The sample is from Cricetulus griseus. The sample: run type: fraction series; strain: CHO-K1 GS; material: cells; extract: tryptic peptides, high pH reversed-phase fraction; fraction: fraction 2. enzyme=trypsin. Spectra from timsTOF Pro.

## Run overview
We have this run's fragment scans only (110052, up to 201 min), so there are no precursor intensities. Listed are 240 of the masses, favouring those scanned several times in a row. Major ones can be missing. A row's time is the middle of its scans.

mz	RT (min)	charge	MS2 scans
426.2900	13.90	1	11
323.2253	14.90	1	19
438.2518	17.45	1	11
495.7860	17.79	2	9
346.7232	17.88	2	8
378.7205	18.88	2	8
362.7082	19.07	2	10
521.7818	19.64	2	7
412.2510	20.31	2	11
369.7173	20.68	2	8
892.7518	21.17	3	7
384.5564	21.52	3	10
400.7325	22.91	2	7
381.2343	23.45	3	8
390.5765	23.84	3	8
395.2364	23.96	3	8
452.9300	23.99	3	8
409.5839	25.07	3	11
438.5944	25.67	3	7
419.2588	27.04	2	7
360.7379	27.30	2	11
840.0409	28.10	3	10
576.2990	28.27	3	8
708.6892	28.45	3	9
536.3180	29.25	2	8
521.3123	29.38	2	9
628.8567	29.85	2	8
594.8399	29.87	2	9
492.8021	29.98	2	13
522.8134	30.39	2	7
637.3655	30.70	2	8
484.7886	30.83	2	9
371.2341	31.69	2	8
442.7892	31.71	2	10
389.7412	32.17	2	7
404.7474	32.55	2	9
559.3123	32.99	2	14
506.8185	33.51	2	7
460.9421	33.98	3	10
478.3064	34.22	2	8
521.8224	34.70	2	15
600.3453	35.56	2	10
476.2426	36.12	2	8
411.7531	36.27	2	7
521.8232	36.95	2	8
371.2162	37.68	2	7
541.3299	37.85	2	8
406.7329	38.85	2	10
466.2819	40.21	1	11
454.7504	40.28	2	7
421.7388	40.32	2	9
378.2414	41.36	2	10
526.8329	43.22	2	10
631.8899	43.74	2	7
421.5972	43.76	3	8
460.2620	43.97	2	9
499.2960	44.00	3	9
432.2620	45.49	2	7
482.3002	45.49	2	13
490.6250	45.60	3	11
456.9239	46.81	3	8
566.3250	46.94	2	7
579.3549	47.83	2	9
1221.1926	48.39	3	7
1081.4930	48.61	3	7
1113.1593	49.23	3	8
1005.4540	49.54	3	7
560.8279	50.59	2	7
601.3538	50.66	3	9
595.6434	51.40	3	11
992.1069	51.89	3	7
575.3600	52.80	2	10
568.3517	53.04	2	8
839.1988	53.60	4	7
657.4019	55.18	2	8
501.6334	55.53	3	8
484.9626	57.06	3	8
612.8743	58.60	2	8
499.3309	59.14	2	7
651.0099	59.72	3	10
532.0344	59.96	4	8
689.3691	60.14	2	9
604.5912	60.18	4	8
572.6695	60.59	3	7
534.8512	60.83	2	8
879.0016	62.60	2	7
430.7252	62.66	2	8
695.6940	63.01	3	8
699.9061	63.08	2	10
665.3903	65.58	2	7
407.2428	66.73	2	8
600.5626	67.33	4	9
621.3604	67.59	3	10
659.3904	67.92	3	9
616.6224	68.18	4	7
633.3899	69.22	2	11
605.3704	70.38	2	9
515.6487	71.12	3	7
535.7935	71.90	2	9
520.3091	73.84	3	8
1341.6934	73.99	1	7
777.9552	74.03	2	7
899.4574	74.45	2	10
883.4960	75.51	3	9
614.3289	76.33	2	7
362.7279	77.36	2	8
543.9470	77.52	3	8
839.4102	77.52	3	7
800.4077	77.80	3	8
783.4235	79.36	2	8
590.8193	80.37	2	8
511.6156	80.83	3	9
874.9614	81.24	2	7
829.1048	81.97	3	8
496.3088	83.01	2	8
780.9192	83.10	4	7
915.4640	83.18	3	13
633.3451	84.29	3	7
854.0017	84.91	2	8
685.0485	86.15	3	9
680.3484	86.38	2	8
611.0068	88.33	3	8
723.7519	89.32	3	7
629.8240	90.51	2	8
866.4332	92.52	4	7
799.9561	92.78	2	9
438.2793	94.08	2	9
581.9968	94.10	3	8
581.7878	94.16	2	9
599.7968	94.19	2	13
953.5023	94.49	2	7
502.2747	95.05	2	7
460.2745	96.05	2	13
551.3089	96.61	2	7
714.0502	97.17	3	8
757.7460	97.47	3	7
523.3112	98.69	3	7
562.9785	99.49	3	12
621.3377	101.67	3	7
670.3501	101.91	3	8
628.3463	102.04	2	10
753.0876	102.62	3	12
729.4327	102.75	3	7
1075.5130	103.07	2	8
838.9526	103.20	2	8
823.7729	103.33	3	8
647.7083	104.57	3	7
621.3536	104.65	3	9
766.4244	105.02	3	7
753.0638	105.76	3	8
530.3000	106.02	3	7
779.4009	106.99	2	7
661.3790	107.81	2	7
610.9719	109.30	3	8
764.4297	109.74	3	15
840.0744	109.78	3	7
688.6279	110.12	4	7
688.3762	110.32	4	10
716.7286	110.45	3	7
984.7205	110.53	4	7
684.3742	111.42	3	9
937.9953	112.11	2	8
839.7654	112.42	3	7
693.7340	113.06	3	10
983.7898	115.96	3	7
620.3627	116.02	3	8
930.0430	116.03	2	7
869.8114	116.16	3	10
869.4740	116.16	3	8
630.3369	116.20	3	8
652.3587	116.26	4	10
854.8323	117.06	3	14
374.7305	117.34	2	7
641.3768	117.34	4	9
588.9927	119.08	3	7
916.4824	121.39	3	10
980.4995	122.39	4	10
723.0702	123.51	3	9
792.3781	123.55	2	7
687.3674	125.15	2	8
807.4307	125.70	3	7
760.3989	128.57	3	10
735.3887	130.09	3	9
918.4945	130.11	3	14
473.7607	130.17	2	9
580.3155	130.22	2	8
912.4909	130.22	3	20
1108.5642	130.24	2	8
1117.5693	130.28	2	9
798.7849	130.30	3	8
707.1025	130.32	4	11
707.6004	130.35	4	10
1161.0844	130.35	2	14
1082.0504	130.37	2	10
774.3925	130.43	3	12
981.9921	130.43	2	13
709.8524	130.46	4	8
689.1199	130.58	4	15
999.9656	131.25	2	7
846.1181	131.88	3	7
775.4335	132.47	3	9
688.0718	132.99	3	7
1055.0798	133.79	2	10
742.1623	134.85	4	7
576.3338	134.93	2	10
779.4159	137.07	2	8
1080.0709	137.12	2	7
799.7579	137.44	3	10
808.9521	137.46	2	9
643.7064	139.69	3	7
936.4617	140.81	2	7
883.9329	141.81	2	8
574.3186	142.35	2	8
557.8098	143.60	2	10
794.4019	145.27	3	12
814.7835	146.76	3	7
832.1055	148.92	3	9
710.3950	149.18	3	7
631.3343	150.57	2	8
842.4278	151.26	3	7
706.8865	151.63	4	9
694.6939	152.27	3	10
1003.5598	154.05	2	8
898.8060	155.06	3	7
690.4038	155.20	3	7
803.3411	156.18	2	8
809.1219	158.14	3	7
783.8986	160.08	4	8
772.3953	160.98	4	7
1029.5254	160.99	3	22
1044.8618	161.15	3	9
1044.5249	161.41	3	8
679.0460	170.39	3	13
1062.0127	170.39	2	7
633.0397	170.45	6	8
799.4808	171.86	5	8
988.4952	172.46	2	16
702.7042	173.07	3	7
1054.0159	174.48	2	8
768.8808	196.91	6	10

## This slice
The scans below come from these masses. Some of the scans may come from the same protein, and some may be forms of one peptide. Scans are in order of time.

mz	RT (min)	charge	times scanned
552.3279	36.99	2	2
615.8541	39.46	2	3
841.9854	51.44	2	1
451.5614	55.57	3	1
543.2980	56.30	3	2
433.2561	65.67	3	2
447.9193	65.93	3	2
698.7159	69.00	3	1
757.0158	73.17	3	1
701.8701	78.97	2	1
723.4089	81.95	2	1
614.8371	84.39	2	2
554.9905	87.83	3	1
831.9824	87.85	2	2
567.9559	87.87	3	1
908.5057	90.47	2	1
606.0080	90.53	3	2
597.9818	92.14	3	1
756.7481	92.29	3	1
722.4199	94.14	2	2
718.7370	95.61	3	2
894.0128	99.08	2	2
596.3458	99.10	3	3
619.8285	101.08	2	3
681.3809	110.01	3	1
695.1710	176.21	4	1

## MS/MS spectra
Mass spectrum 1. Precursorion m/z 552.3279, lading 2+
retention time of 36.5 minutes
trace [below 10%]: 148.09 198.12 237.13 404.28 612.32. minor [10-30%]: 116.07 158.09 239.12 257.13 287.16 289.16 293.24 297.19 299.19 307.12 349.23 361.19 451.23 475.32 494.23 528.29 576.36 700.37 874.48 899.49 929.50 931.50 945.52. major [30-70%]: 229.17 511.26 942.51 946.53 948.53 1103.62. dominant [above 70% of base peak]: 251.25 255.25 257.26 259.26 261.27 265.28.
Ranking:
1. [+304.2071]-VATPQQR - probable
Fragment matches: 158.09 = y1-NH3, 404.28 = b1, 475.32 = b2, 511.26 = y4-NH3, 528.29 = y4, 576.36 = b3, 700.37 = y6

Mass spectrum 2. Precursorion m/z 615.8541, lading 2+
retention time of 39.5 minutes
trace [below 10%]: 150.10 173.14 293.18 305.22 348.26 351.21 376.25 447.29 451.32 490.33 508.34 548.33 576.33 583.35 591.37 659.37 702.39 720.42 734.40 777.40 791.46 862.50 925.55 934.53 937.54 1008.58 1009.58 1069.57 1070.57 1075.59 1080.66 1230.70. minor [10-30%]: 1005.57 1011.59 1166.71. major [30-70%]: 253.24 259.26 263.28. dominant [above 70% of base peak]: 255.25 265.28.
Ranking: no reliable match

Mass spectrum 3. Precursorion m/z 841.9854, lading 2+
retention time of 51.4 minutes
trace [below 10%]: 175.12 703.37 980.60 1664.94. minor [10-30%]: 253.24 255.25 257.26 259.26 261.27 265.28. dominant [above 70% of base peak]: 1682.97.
Ranking:
1. [+304.2071]-K[+304.2071]QDAESLQR - probable
Fragment matches: 175.12 = y1, 703.37 = y6, 980.60 = b3, 1682.97 = parent

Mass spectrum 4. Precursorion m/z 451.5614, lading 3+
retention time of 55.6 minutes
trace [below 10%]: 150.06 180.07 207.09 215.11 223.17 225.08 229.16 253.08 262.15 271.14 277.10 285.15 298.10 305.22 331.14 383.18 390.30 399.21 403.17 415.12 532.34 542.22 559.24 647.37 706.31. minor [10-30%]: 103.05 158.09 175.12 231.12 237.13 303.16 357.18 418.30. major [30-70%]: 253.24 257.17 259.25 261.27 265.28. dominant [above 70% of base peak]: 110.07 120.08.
Ranking:
1. [+304.2071]-INDFC[+57.0215]HSR - confident
Fragment matches: 110.07 = H immonium, 120.08 = F immonium, 158.09 = y1-NH3, 175.12 = y1, 262.15 = y2, 305.22 = intact tag, 390.30 = a1, 399.21 = y3, 418.30 = b1, 532.34 = b2, 542.22 = y4-NH3, 559.24 = y4, 647.37 = b3, 706.31 = y5

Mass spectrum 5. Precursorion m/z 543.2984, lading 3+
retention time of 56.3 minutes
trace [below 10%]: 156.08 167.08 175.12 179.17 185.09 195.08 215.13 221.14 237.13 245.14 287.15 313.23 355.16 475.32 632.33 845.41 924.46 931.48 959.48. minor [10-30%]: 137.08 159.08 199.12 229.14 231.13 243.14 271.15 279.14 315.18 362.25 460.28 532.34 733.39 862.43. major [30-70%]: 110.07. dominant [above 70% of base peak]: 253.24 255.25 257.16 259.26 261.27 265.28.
Ranking:
1. [+304.2071]-GLGHPETGDAITR - probable
Fragment matches: 110.07 = H immonium, 175.12 = y1, 460.28 = y4, 475.32 = b2, 532.34 = b3, 632.33 = y6, 733.39 = y7, 845.41 = y8-NH3, 862.43 = y8, 959.48 = y9

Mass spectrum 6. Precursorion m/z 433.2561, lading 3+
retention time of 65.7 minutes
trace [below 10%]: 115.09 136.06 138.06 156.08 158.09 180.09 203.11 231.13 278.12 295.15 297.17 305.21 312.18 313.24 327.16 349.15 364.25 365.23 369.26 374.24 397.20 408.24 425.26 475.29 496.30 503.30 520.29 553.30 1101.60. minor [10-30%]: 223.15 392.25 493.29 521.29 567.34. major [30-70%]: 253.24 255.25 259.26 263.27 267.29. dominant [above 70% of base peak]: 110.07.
Ranking:
1. [+304.2071]-SEPLAALHR - confident
Fragment matches: 110.07 = H immonium, 158.09 = y1-NH3, 295.15 = y2-NH3, 305.21 = intact tag, 312.18 = y2, 364.25 = a1, 392.25 = b1, 408.24 = y3-NH3, 425.26 = y3, 493.29 = a2, 496.30 = y4, 521.29 = b2, 567.34 = y5

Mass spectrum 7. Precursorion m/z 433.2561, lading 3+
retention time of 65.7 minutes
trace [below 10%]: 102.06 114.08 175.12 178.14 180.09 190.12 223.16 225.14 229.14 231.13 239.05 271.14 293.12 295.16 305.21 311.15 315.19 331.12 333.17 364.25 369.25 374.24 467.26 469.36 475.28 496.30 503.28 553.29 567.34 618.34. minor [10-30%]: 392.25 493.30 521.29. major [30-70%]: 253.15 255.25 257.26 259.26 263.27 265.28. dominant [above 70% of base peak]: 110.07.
Same precursor as scan 6 and at about the same time. Shared peaks include scan 6's b1, b2, y4 and y5.
Ranking:
1. [+304.2071]-SEPLAALHR - confident
Fragment matches: 102.06 = E immonium, 110.07 = H immonium, 175.12 = y1, 295.16 = y2-NH3, 364.25 = a1, 369.25 = int(LAAL), 392.25 = b1, 493.30 = a2, 496.30 = y4, 503.28 = b2-H2O, 521.29 = b2, 567.34 = y5, 618.34 = b3

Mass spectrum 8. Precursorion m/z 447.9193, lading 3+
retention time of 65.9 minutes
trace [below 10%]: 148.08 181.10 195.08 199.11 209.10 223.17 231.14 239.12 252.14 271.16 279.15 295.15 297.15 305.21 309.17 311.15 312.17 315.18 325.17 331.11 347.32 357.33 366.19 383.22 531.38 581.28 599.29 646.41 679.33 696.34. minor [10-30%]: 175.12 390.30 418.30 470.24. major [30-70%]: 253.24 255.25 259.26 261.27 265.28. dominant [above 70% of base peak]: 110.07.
Ranking:
1. [+304.2071]-LLDPESAHR - confident
Fragment matches: 110.07 = H immonium, 175.12 = y1, 295.15 = y2-NH3, 305.21 = intact tag, 312.17 = y2, 366.19 = y3-NH3, 383.22 = y3, 390.30 = a1, 418.30 = b1, 470.24 = y4, 531.38 = b2, 581.28 = y5-H2O, 599.29 = y5, 646.41 = b3, 696.34 = y6

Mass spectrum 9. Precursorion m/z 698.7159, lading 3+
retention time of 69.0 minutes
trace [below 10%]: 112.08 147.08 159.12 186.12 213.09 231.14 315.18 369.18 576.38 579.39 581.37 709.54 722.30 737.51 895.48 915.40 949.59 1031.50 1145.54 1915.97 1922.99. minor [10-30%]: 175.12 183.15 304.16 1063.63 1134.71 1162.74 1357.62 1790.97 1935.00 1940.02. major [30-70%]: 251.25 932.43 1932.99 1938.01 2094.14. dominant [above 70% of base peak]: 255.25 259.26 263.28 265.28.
Ranking:
1. [+304.2071]-K[+304.2071]PDNVPISSEDER - confident
Fragment matches: 112.08 = R-NH3 immonium, 175.12 = y1, 304.16 = y2, 722.30 = y6, 737.51 = b1, 915.40 = y8-NH3, 932.43 = y8, 949.59 = b3, 1031.50 = y9, 1063.63 = b4, 1145.54 = y10, 1357.62 = y12, 1790.97 = b11, 2094.14 = parent

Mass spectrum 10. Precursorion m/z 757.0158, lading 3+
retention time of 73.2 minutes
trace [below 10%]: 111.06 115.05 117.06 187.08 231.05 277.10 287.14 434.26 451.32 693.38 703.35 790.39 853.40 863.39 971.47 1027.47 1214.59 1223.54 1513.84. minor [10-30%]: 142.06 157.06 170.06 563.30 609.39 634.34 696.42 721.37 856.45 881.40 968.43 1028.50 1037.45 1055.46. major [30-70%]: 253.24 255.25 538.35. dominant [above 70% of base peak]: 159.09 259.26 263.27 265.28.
Ranking:
1. [+304.2071]-EEASC[+57.0215]SSWGDC[+57.0215]SASK[+304.2071] - confident
Fragment matches: 159.09 = W immonium, 434.26 = b1, 451.32 = y1, 538.35 = y2, 563.30 = b2, 609.39 = y3, 634.34 = b3, 693.38 = a4, 696.42 = y4, 703.35 = b4-H2O, 721.37 = b4, 853.40 = a5, 856.45 = y5, 863.39 = b5-H2O, 881.40 = b5, 968.43 = b6, 971.47 = y6, 1027.47 = a7, 1028.50 = y7, 1037.45 = b7-H2O, 1055.46 = b7, 1223.54 = b8-H2O

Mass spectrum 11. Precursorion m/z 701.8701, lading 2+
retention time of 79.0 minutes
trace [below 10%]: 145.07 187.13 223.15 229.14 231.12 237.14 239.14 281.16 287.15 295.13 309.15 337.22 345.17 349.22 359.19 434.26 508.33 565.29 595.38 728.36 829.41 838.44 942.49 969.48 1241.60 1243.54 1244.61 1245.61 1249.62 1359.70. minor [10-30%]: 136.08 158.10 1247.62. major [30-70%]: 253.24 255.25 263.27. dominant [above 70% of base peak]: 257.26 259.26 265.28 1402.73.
Ranking:
1. [+304.2071]-EMYTLTQGR - probable
Fragment matches: 136.08 = Y immonium, 231.12 = y4 2+, 434.26 = b1, 565.29 = b2, 728.36 = b3, 829.41 = b4, 838.44 = y7, 942.49 = b5, 969.48 = y8, 1402.73 = parent

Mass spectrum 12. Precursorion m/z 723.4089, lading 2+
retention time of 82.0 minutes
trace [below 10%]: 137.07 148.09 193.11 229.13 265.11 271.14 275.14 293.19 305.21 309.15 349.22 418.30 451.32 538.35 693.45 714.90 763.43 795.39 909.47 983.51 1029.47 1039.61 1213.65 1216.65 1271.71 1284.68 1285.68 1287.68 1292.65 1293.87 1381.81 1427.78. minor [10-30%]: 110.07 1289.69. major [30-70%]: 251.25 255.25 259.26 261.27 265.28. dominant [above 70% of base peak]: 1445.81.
Ranking:
1. [+304.2071]-TEEMLSK[+304.2071] - possible
Fragment matches: 305.21 = intact tag, 451.32 = y1, 538.35 = y2, 714.90 = parent-NH3 2+, 795.39 = b4, 1445.81 = parent

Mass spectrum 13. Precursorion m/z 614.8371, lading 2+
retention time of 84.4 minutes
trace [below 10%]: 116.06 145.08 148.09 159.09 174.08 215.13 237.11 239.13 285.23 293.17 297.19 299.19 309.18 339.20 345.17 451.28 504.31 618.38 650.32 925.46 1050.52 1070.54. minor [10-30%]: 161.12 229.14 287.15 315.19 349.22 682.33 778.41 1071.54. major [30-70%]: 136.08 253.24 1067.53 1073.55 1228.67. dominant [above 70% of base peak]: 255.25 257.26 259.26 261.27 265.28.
Ranking:
1. [+304.2071]-LEAC[+57.0215]IYR - possible
Fragment matches: 136.08 = Y immonium, 618.38 = b3, 682.33 = y5, 778.41 = b4, 1228.67 = parent

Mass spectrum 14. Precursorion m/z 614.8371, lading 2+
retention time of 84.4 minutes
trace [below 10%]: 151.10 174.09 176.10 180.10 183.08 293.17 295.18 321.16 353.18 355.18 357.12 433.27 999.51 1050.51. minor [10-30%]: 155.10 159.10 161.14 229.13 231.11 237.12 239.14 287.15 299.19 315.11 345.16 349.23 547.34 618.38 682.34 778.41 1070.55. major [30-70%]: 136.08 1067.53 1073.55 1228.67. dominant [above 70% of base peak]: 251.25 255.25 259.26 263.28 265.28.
Ranking: unassigned

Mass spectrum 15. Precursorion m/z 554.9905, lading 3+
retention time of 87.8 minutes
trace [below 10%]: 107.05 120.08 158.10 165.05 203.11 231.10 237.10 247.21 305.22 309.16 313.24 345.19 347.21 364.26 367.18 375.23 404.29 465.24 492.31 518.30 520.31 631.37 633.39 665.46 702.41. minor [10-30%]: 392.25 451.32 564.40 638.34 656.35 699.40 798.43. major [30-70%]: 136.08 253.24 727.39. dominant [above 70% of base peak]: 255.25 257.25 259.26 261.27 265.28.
Ranking:
1. [+304.2071]-SYTAAEATLK[+304.2071] - confident
Fragment matches: 136.08 = Y immonium, 392.25 = b1, 451.32 = y1, 564.40 = y2, 638.34 = b3-H2O, 656.35 = b3, 699.40 = a4, 727.39 = b4, 798.43 = b5

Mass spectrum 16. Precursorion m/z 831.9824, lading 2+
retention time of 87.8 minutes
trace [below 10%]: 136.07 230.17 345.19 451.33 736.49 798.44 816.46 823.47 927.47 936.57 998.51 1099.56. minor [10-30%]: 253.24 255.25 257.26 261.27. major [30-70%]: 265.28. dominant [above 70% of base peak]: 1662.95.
Ranking:
1. [+304.2071]-SYTAAEATLK[+304.2071] - probable
Fragment matches: 136.07 = Y immonium, 451.33 = y1, 736.49 = y4, 798.44 = b5, 823.47 = parent-NH3 2+, 927.47 = b6, 936.57 = y6, 998.51 = b7, 1099.56 = b8

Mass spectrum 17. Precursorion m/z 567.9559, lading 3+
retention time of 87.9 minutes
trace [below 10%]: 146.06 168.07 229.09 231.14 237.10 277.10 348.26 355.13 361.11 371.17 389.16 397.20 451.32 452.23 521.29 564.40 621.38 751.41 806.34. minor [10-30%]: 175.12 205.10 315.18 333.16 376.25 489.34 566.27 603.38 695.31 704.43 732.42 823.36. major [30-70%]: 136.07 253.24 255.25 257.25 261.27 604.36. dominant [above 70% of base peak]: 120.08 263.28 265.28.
Ranking:
1. [+304.2071]-ALDQFQENYNR - confident
Fragment matches: 120.08 = F immonium, 136.07 = Y immonium, 175.12 = y1, 348.26 = a1, 376.25 = b1, 452.23 = y3, 489.34 = b2, 566.27 = y4, 604.36 = b3, 695.31 = y5, 704.43 = a4, 732.42 = b4, 806.34 = y6-NH3, 823.36 = y6

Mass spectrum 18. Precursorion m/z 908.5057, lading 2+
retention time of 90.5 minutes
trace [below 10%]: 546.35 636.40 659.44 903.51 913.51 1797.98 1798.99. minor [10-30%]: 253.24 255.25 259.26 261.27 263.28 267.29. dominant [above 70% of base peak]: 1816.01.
Ranking:
1. [+304.2071]-QILEDNYGQK[+304.2071] - probable
Fragment matches: 546.35 = b2, 636.40 = y3, 659.44 = b3, 903.51 = b5, 913.51 = y5, 1816.01 = parent

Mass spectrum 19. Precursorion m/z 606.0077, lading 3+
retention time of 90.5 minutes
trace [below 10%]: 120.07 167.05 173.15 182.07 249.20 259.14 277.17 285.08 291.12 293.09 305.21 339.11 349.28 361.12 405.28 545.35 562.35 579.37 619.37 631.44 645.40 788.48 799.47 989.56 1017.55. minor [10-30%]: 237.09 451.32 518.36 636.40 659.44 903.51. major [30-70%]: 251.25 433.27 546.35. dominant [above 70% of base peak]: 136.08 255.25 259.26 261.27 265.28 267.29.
The same neutral mass as scan 18, in a different charge state and at about the same time. Shared peaks include scan 18's b2, b3, b5 and y3.
Ranking:
1. [+304.2071]-QILEDNYGQK[+304.2071] - confident
Fragment matches: 136.08 = Y immonium, 305.21 = intact tag, 405.28 = a1, 433.27 = b1, 451.32 = y1, 518.36 = a2, 546.35 = b2, 562.35 = y2-NH3, 579.37 = y2, 619.37 = y3-NH3, 631.44 = a3, 636.40 = y3, 659.44 = b3, 788.48 = b4, 799.47 = y4, 903.51 = b5, 989.56 = a6, 1017.55 = b6

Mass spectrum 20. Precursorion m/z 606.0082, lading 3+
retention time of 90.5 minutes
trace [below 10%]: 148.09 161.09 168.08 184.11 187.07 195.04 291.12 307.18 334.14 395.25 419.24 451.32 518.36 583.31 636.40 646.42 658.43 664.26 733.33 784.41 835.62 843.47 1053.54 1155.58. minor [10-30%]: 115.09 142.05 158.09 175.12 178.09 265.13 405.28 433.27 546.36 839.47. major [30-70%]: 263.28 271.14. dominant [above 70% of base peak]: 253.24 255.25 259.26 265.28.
Same precursor as scan 19 and at about the same time. The peaks in common include scan 19's b1, b2, y1 and y3.
Ranking:
1. [+304.2071]-QILEDNYGQK[+304.2071] - probable
Fragment matches: 405.28 = a1, 433.27 = b1, 451.32 = y1, 518.36 = a2, 546.36 = b2, 636.40 = y3

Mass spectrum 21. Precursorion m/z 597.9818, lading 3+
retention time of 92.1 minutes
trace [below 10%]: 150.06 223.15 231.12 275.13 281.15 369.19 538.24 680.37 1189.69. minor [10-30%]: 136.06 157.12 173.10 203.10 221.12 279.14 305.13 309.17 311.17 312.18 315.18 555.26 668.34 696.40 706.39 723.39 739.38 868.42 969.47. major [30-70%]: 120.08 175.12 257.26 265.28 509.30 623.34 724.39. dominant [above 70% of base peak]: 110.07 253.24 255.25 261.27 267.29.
Ranking:
1. [+304.2071]-GFNTVTEAIGADHR - confident
Fragment matches: 110.07 = H immonium, 120.08 = F immonium, 175.12 = y1, 312.18 = y2, 509.30 = b2, 538.24 = y5-NH3, 555.26 = y5, 623.34 = b3, 668.34 = y6, 696.40 = a4, 706.39 = b4-H2O, 724.39 = b4, 739.38 = y7, 868.42 = y8, 969.47 = y9

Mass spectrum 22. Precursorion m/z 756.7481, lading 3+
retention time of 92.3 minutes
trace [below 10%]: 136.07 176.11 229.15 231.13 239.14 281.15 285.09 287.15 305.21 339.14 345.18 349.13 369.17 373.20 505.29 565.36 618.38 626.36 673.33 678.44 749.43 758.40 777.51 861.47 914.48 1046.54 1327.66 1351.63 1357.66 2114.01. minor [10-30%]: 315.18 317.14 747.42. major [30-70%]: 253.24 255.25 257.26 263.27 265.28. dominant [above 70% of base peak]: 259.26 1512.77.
Ranking:
1. [+304.2071]-EALENANTNTEVLK[+304.2071]N - probable
Fragment matches: 305.21 = intact tag, 505.29 = b2, 565.36 = y2, 618.38 = b3, 678.44 = y3, 747.42 = b4, 777.51 = y4, 861.47 = b5, 914.48 = b6-H2O, 1046.54 = b7

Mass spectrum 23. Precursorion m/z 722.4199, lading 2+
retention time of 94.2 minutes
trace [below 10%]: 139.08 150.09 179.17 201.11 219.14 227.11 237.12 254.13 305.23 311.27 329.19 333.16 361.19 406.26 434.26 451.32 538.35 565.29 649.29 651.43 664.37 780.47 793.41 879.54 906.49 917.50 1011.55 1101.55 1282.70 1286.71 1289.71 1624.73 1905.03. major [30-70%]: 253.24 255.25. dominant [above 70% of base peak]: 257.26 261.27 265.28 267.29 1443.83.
Ranking:
1. [+304.2071]-EMVELSK[+304.2071] - probable
Fragment matches: 406.26 = a1, 434.26 = b1, 451.32 = y1, 538.35 = y2, 565.29 = b2, 651.43 = y3, 664.37 = b3, 780.47 = y4, 793.41 = b4, 879.54 = y5, 906.49 = b5, 1443.83 = parent

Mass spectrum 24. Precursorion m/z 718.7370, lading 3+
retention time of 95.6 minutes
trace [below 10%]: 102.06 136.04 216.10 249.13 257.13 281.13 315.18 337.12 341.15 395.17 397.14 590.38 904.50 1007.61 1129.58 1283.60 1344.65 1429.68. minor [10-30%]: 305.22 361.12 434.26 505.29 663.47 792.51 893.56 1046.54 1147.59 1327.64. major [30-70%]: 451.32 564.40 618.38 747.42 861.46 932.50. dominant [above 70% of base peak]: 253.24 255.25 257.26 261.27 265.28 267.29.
Compared with scan 22, the neutral mass is about 114.03 Da lighter. Shared peaks include that scan's b2, b3, b4, b5 and b7. Shifted by that mass: scan 22's y2 to 451.32 (y1 here), y3 to 564.40 (y2 here), y4 to 663.47 (y3 here).
Ranking:
1. [+304.2071]-EALENANTNTEVLK[+304.2071] - confident
Fragment matches: 434.26 = b1, 451.32 = y1, 505.29 = b2, 564.40 = y2, 590.38 = a3, 618.38 = b3, 663.47 = y3, 747.42 = b4, 792.51 = y4, 861.46 = b5, 893.56 = y5, 904.50 = a6, 932.50 = b6, 1007.61 = y6, 1046.54 = b7, 1129.58 = b8-H2O, 1147.59 = b8

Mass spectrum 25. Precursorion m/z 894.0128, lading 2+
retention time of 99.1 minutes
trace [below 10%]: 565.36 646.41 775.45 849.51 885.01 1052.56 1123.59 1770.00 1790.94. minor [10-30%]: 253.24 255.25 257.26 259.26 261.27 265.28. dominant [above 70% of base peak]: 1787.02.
Ranking:
1. [+304.2071]-EVLEYNAVGGK[+304.2071] - probable
Fragment matches: 565.36 = y3, 646.41 = b3, 775.45 = b4, 849.51 = y6, 885.01 = parent-H2O 2+, 1052.56 = b6, 1123.59 = b7, 1787.02 = parent

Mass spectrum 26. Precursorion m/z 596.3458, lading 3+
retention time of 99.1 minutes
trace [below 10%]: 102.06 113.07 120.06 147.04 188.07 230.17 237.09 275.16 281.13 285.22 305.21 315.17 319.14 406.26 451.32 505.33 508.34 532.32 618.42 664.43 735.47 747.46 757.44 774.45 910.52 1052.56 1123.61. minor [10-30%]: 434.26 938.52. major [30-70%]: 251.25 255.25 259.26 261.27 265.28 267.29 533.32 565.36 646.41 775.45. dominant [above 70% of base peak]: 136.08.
Same neutral mass as scan 25, in a different charge state and at about the same time. The peaks in common include scan 25's b3, b4, b6, b7 and y3.
Ranking:
1. [+304.2071]-EVLEYNAVGGK[+304.2071] - confident
Fragment matches: 102.06 = E immonium, 136.08 = Y immonium, 305.21 = intact tag, 406.26 = a1, 434.26 = b1, 451.32 = y1, 505.33 = a2, 508.34 = y2, 533.32 = b2, 565.36 = y3, 618.42 = a3, 646.41 = b3, 664.43 = y4, 735.47 = y5, 747.46 = a4, 757.44 = b4-H2O, 775.45 = b4, 910.52 = a5, 938.52 = b5, 1052.56 = b6, 1123.61 = b7

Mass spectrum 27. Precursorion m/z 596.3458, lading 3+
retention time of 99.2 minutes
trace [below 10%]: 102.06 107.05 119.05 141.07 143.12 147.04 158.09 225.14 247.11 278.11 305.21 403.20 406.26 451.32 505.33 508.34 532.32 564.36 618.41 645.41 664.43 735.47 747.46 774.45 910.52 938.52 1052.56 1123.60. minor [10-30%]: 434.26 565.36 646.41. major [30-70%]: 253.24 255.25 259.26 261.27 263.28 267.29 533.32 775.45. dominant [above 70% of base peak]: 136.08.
Same precursor as scan 26 and at about the same time. The peaks in common include that scan's b5, b6, b7, y1, y2, y3, y4 and y5.
Ranking:
1. [+304.2071]-EVLEYNAVGGK[+304.2071] - confident
Fragment matches: 102.06 = E immonium, 136.08 = Y immonium, 278.11 = int(YN), 305.21 = intact tag, 406.26 = a1, 434.26 = b1, 451.32 = y1, 505.33 = a2, 508.34 = y2, 533.32 = b2, 565.36 = y3, 618.41 = a3, 646.41 = b3, 664.43 = y4, 735.47 = y5, 747.46 = a4, 775.45 = b4, 910.52 = a5, 938.52 = b5, 1052.56 = b6, 1123.60 = b7

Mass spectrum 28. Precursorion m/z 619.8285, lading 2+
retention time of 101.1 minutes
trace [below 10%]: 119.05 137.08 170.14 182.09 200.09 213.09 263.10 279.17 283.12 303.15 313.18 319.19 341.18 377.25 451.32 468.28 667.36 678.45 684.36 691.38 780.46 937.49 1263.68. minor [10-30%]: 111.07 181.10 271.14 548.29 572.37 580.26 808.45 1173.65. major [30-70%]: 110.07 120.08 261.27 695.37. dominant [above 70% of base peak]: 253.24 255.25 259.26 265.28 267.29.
Ranking:
1. [+304.2071]-QDFIQHF - possible
Fragment matches: 110.07 = H immonium, 120.08 = F immonium, 303.15 = y2, 548.29 = b2, 667.36 = a3, 695.37 = b3, 780.46 = a4, 808.45 = b4

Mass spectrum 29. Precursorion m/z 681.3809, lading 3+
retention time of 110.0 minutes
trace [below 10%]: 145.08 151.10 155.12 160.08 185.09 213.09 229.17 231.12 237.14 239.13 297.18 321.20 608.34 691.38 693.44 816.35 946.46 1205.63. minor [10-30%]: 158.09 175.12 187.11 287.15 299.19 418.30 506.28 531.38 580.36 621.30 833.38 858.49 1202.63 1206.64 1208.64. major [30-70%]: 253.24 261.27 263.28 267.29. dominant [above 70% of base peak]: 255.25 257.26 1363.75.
Ranking:
1. [+304.2071]-GM[+15.9949]VTVTDPDLIEK[+304.2071] - probable
Fragment matches: 580.36 = y2, 608.34 = b3, 691.38 = b4-H2O, 693.44 = y3

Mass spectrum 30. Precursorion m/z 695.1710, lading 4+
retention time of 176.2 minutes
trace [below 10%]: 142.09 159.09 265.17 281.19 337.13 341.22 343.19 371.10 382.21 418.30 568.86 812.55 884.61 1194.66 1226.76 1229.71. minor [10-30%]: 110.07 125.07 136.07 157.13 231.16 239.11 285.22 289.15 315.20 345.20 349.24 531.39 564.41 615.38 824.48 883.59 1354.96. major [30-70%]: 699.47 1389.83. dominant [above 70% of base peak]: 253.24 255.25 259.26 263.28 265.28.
Ranking:
1. [+304.2071]-IIPAIATSTAAVSGLVALEMIK[+304.2071] - probable
Fragment matches: 418.30 = b1, 531.39 = b2, 564.41 = y2, 699.47 = b4, 812.55 = b5, 824.48 = y4, 883.59 = b6

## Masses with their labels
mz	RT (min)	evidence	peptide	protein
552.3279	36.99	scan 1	[+304.2071]-VATPQQR	Fdps
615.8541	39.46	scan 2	unknown	-
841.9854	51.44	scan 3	[+304.2071]-K[+304.2071]QDAESLQR	Fdps
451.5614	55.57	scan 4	[+304.2071]-INDFC[+57.0215]HSR	Uba6
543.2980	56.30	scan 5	[+304.2071]-GLGHPETGDAITR	Fdps
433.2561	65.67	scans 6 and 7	[+304.2071]-SEPLAALHR	Uba6
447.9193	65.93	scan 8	[+304.2071]-LLDPESAHR	Dhodh
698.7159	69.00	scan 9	[+304.2071]-K[+304.2071]PDNVPISSEDER	Uba6
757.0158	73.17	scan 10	[+304.2071]-EEASC[+57.0215]SSWGDC[+57.0215]SASK[+304.2071]	Uba6
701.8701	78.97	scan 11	[+304.2071]-EMYTLTQGR	Dhodh
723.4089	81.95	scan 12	[+304.2071]-TEEMLSK[+304.2071] (only a guess)	Chmp4b, if the peptide is right
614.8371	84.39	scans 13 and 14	[+304.2071]-LEAC[+57.0215]IYR (uncertain)	Fdps, if the peptide is right
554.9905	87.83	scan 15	[+304.2071]-SYTAAEATLK[+304.2071]	Uba6
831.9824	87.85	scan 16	[+304.2071]-SYTAAEATLK[+304.2071]	Uba6
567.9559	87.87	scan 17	[+304.2071]-ALDQFQENYNR	Uba6
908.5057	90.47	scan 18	[+304.2071]-QILEDNYGQK[+304.2071]	Fdps
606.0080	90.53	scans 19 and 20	[+304.2071]-QILEDNYGQK[+304.2071]	Fdps
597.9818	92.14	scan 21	[+304.2071]-GFNTVTEAIGADHR	Dhodh
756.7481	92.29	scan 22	[+304.2071]-EALENANTNTEVLK[+304.2071]N	Chmp4b
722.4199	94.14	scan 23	[+304.2071]-EMVELSK[+304.2071]	Vps36
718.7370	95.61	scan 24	[+304.2071]-EALENANTNTEVLK[+304.2071]	Chmp4b
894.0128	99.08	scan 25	[+304.2071]-EVLEYNAVGGK[+304.2071]	Fdps
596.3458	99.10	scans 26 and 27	[+304.2071]-EVLEYNAVGGK[+304.2071]	Fdps
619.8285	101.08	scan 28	[+304.2071]-QDFIQHF (only a guess)	Fdps, if the peptide is right
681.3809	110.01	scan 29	[+304.2071]-GM[+15.9949]VTVTDPDLIEK[+304.2071]	Uba6
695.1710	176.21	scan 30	[+304.2071]-IIPAIATSTAAVSGLVALEMIK[+304.2071]	Uba6

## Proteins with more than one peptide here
- Scans 1, 3, 5, 18, 19, 20, 25, 26 and 27: 5 peptides of Farnesyl pyrophosphate synthase (Fdps, A0A9J7HAE3). These scans cover residues 99-111, 114-124, 143-151 and 344-360 of its 420 residues. Scans 13 and 28 may belong here too.
- Scans 4, 6, 7, 9, 10, 15, 16, 17, 29 and 30: 8 peptides of Ubiquitin-like modifier-activating enzyme 6 (Uba6, A0A8C2LMY7). These scans cover residues 4-27, 170-177, 331-341, 491-503, 522-531, 810-822 and 890-911 of its 1053 residues.
- Scans 8, 11 and 21: 3 peptides of Dihydroorotate dehydrogenase (quinone), mitochondrial (Dhodh, G3HAH3). These scans cover residues 48-56, 318-326 and 381-394 of its 395 residues.
- Scans 22 and 24: 2 peptides of Charged multivesicular body protein 4B (Chmp4b, A0A3L7HDT3). These scans cover residues 94-108 of its 224 residues. Scan 12 may belong here too.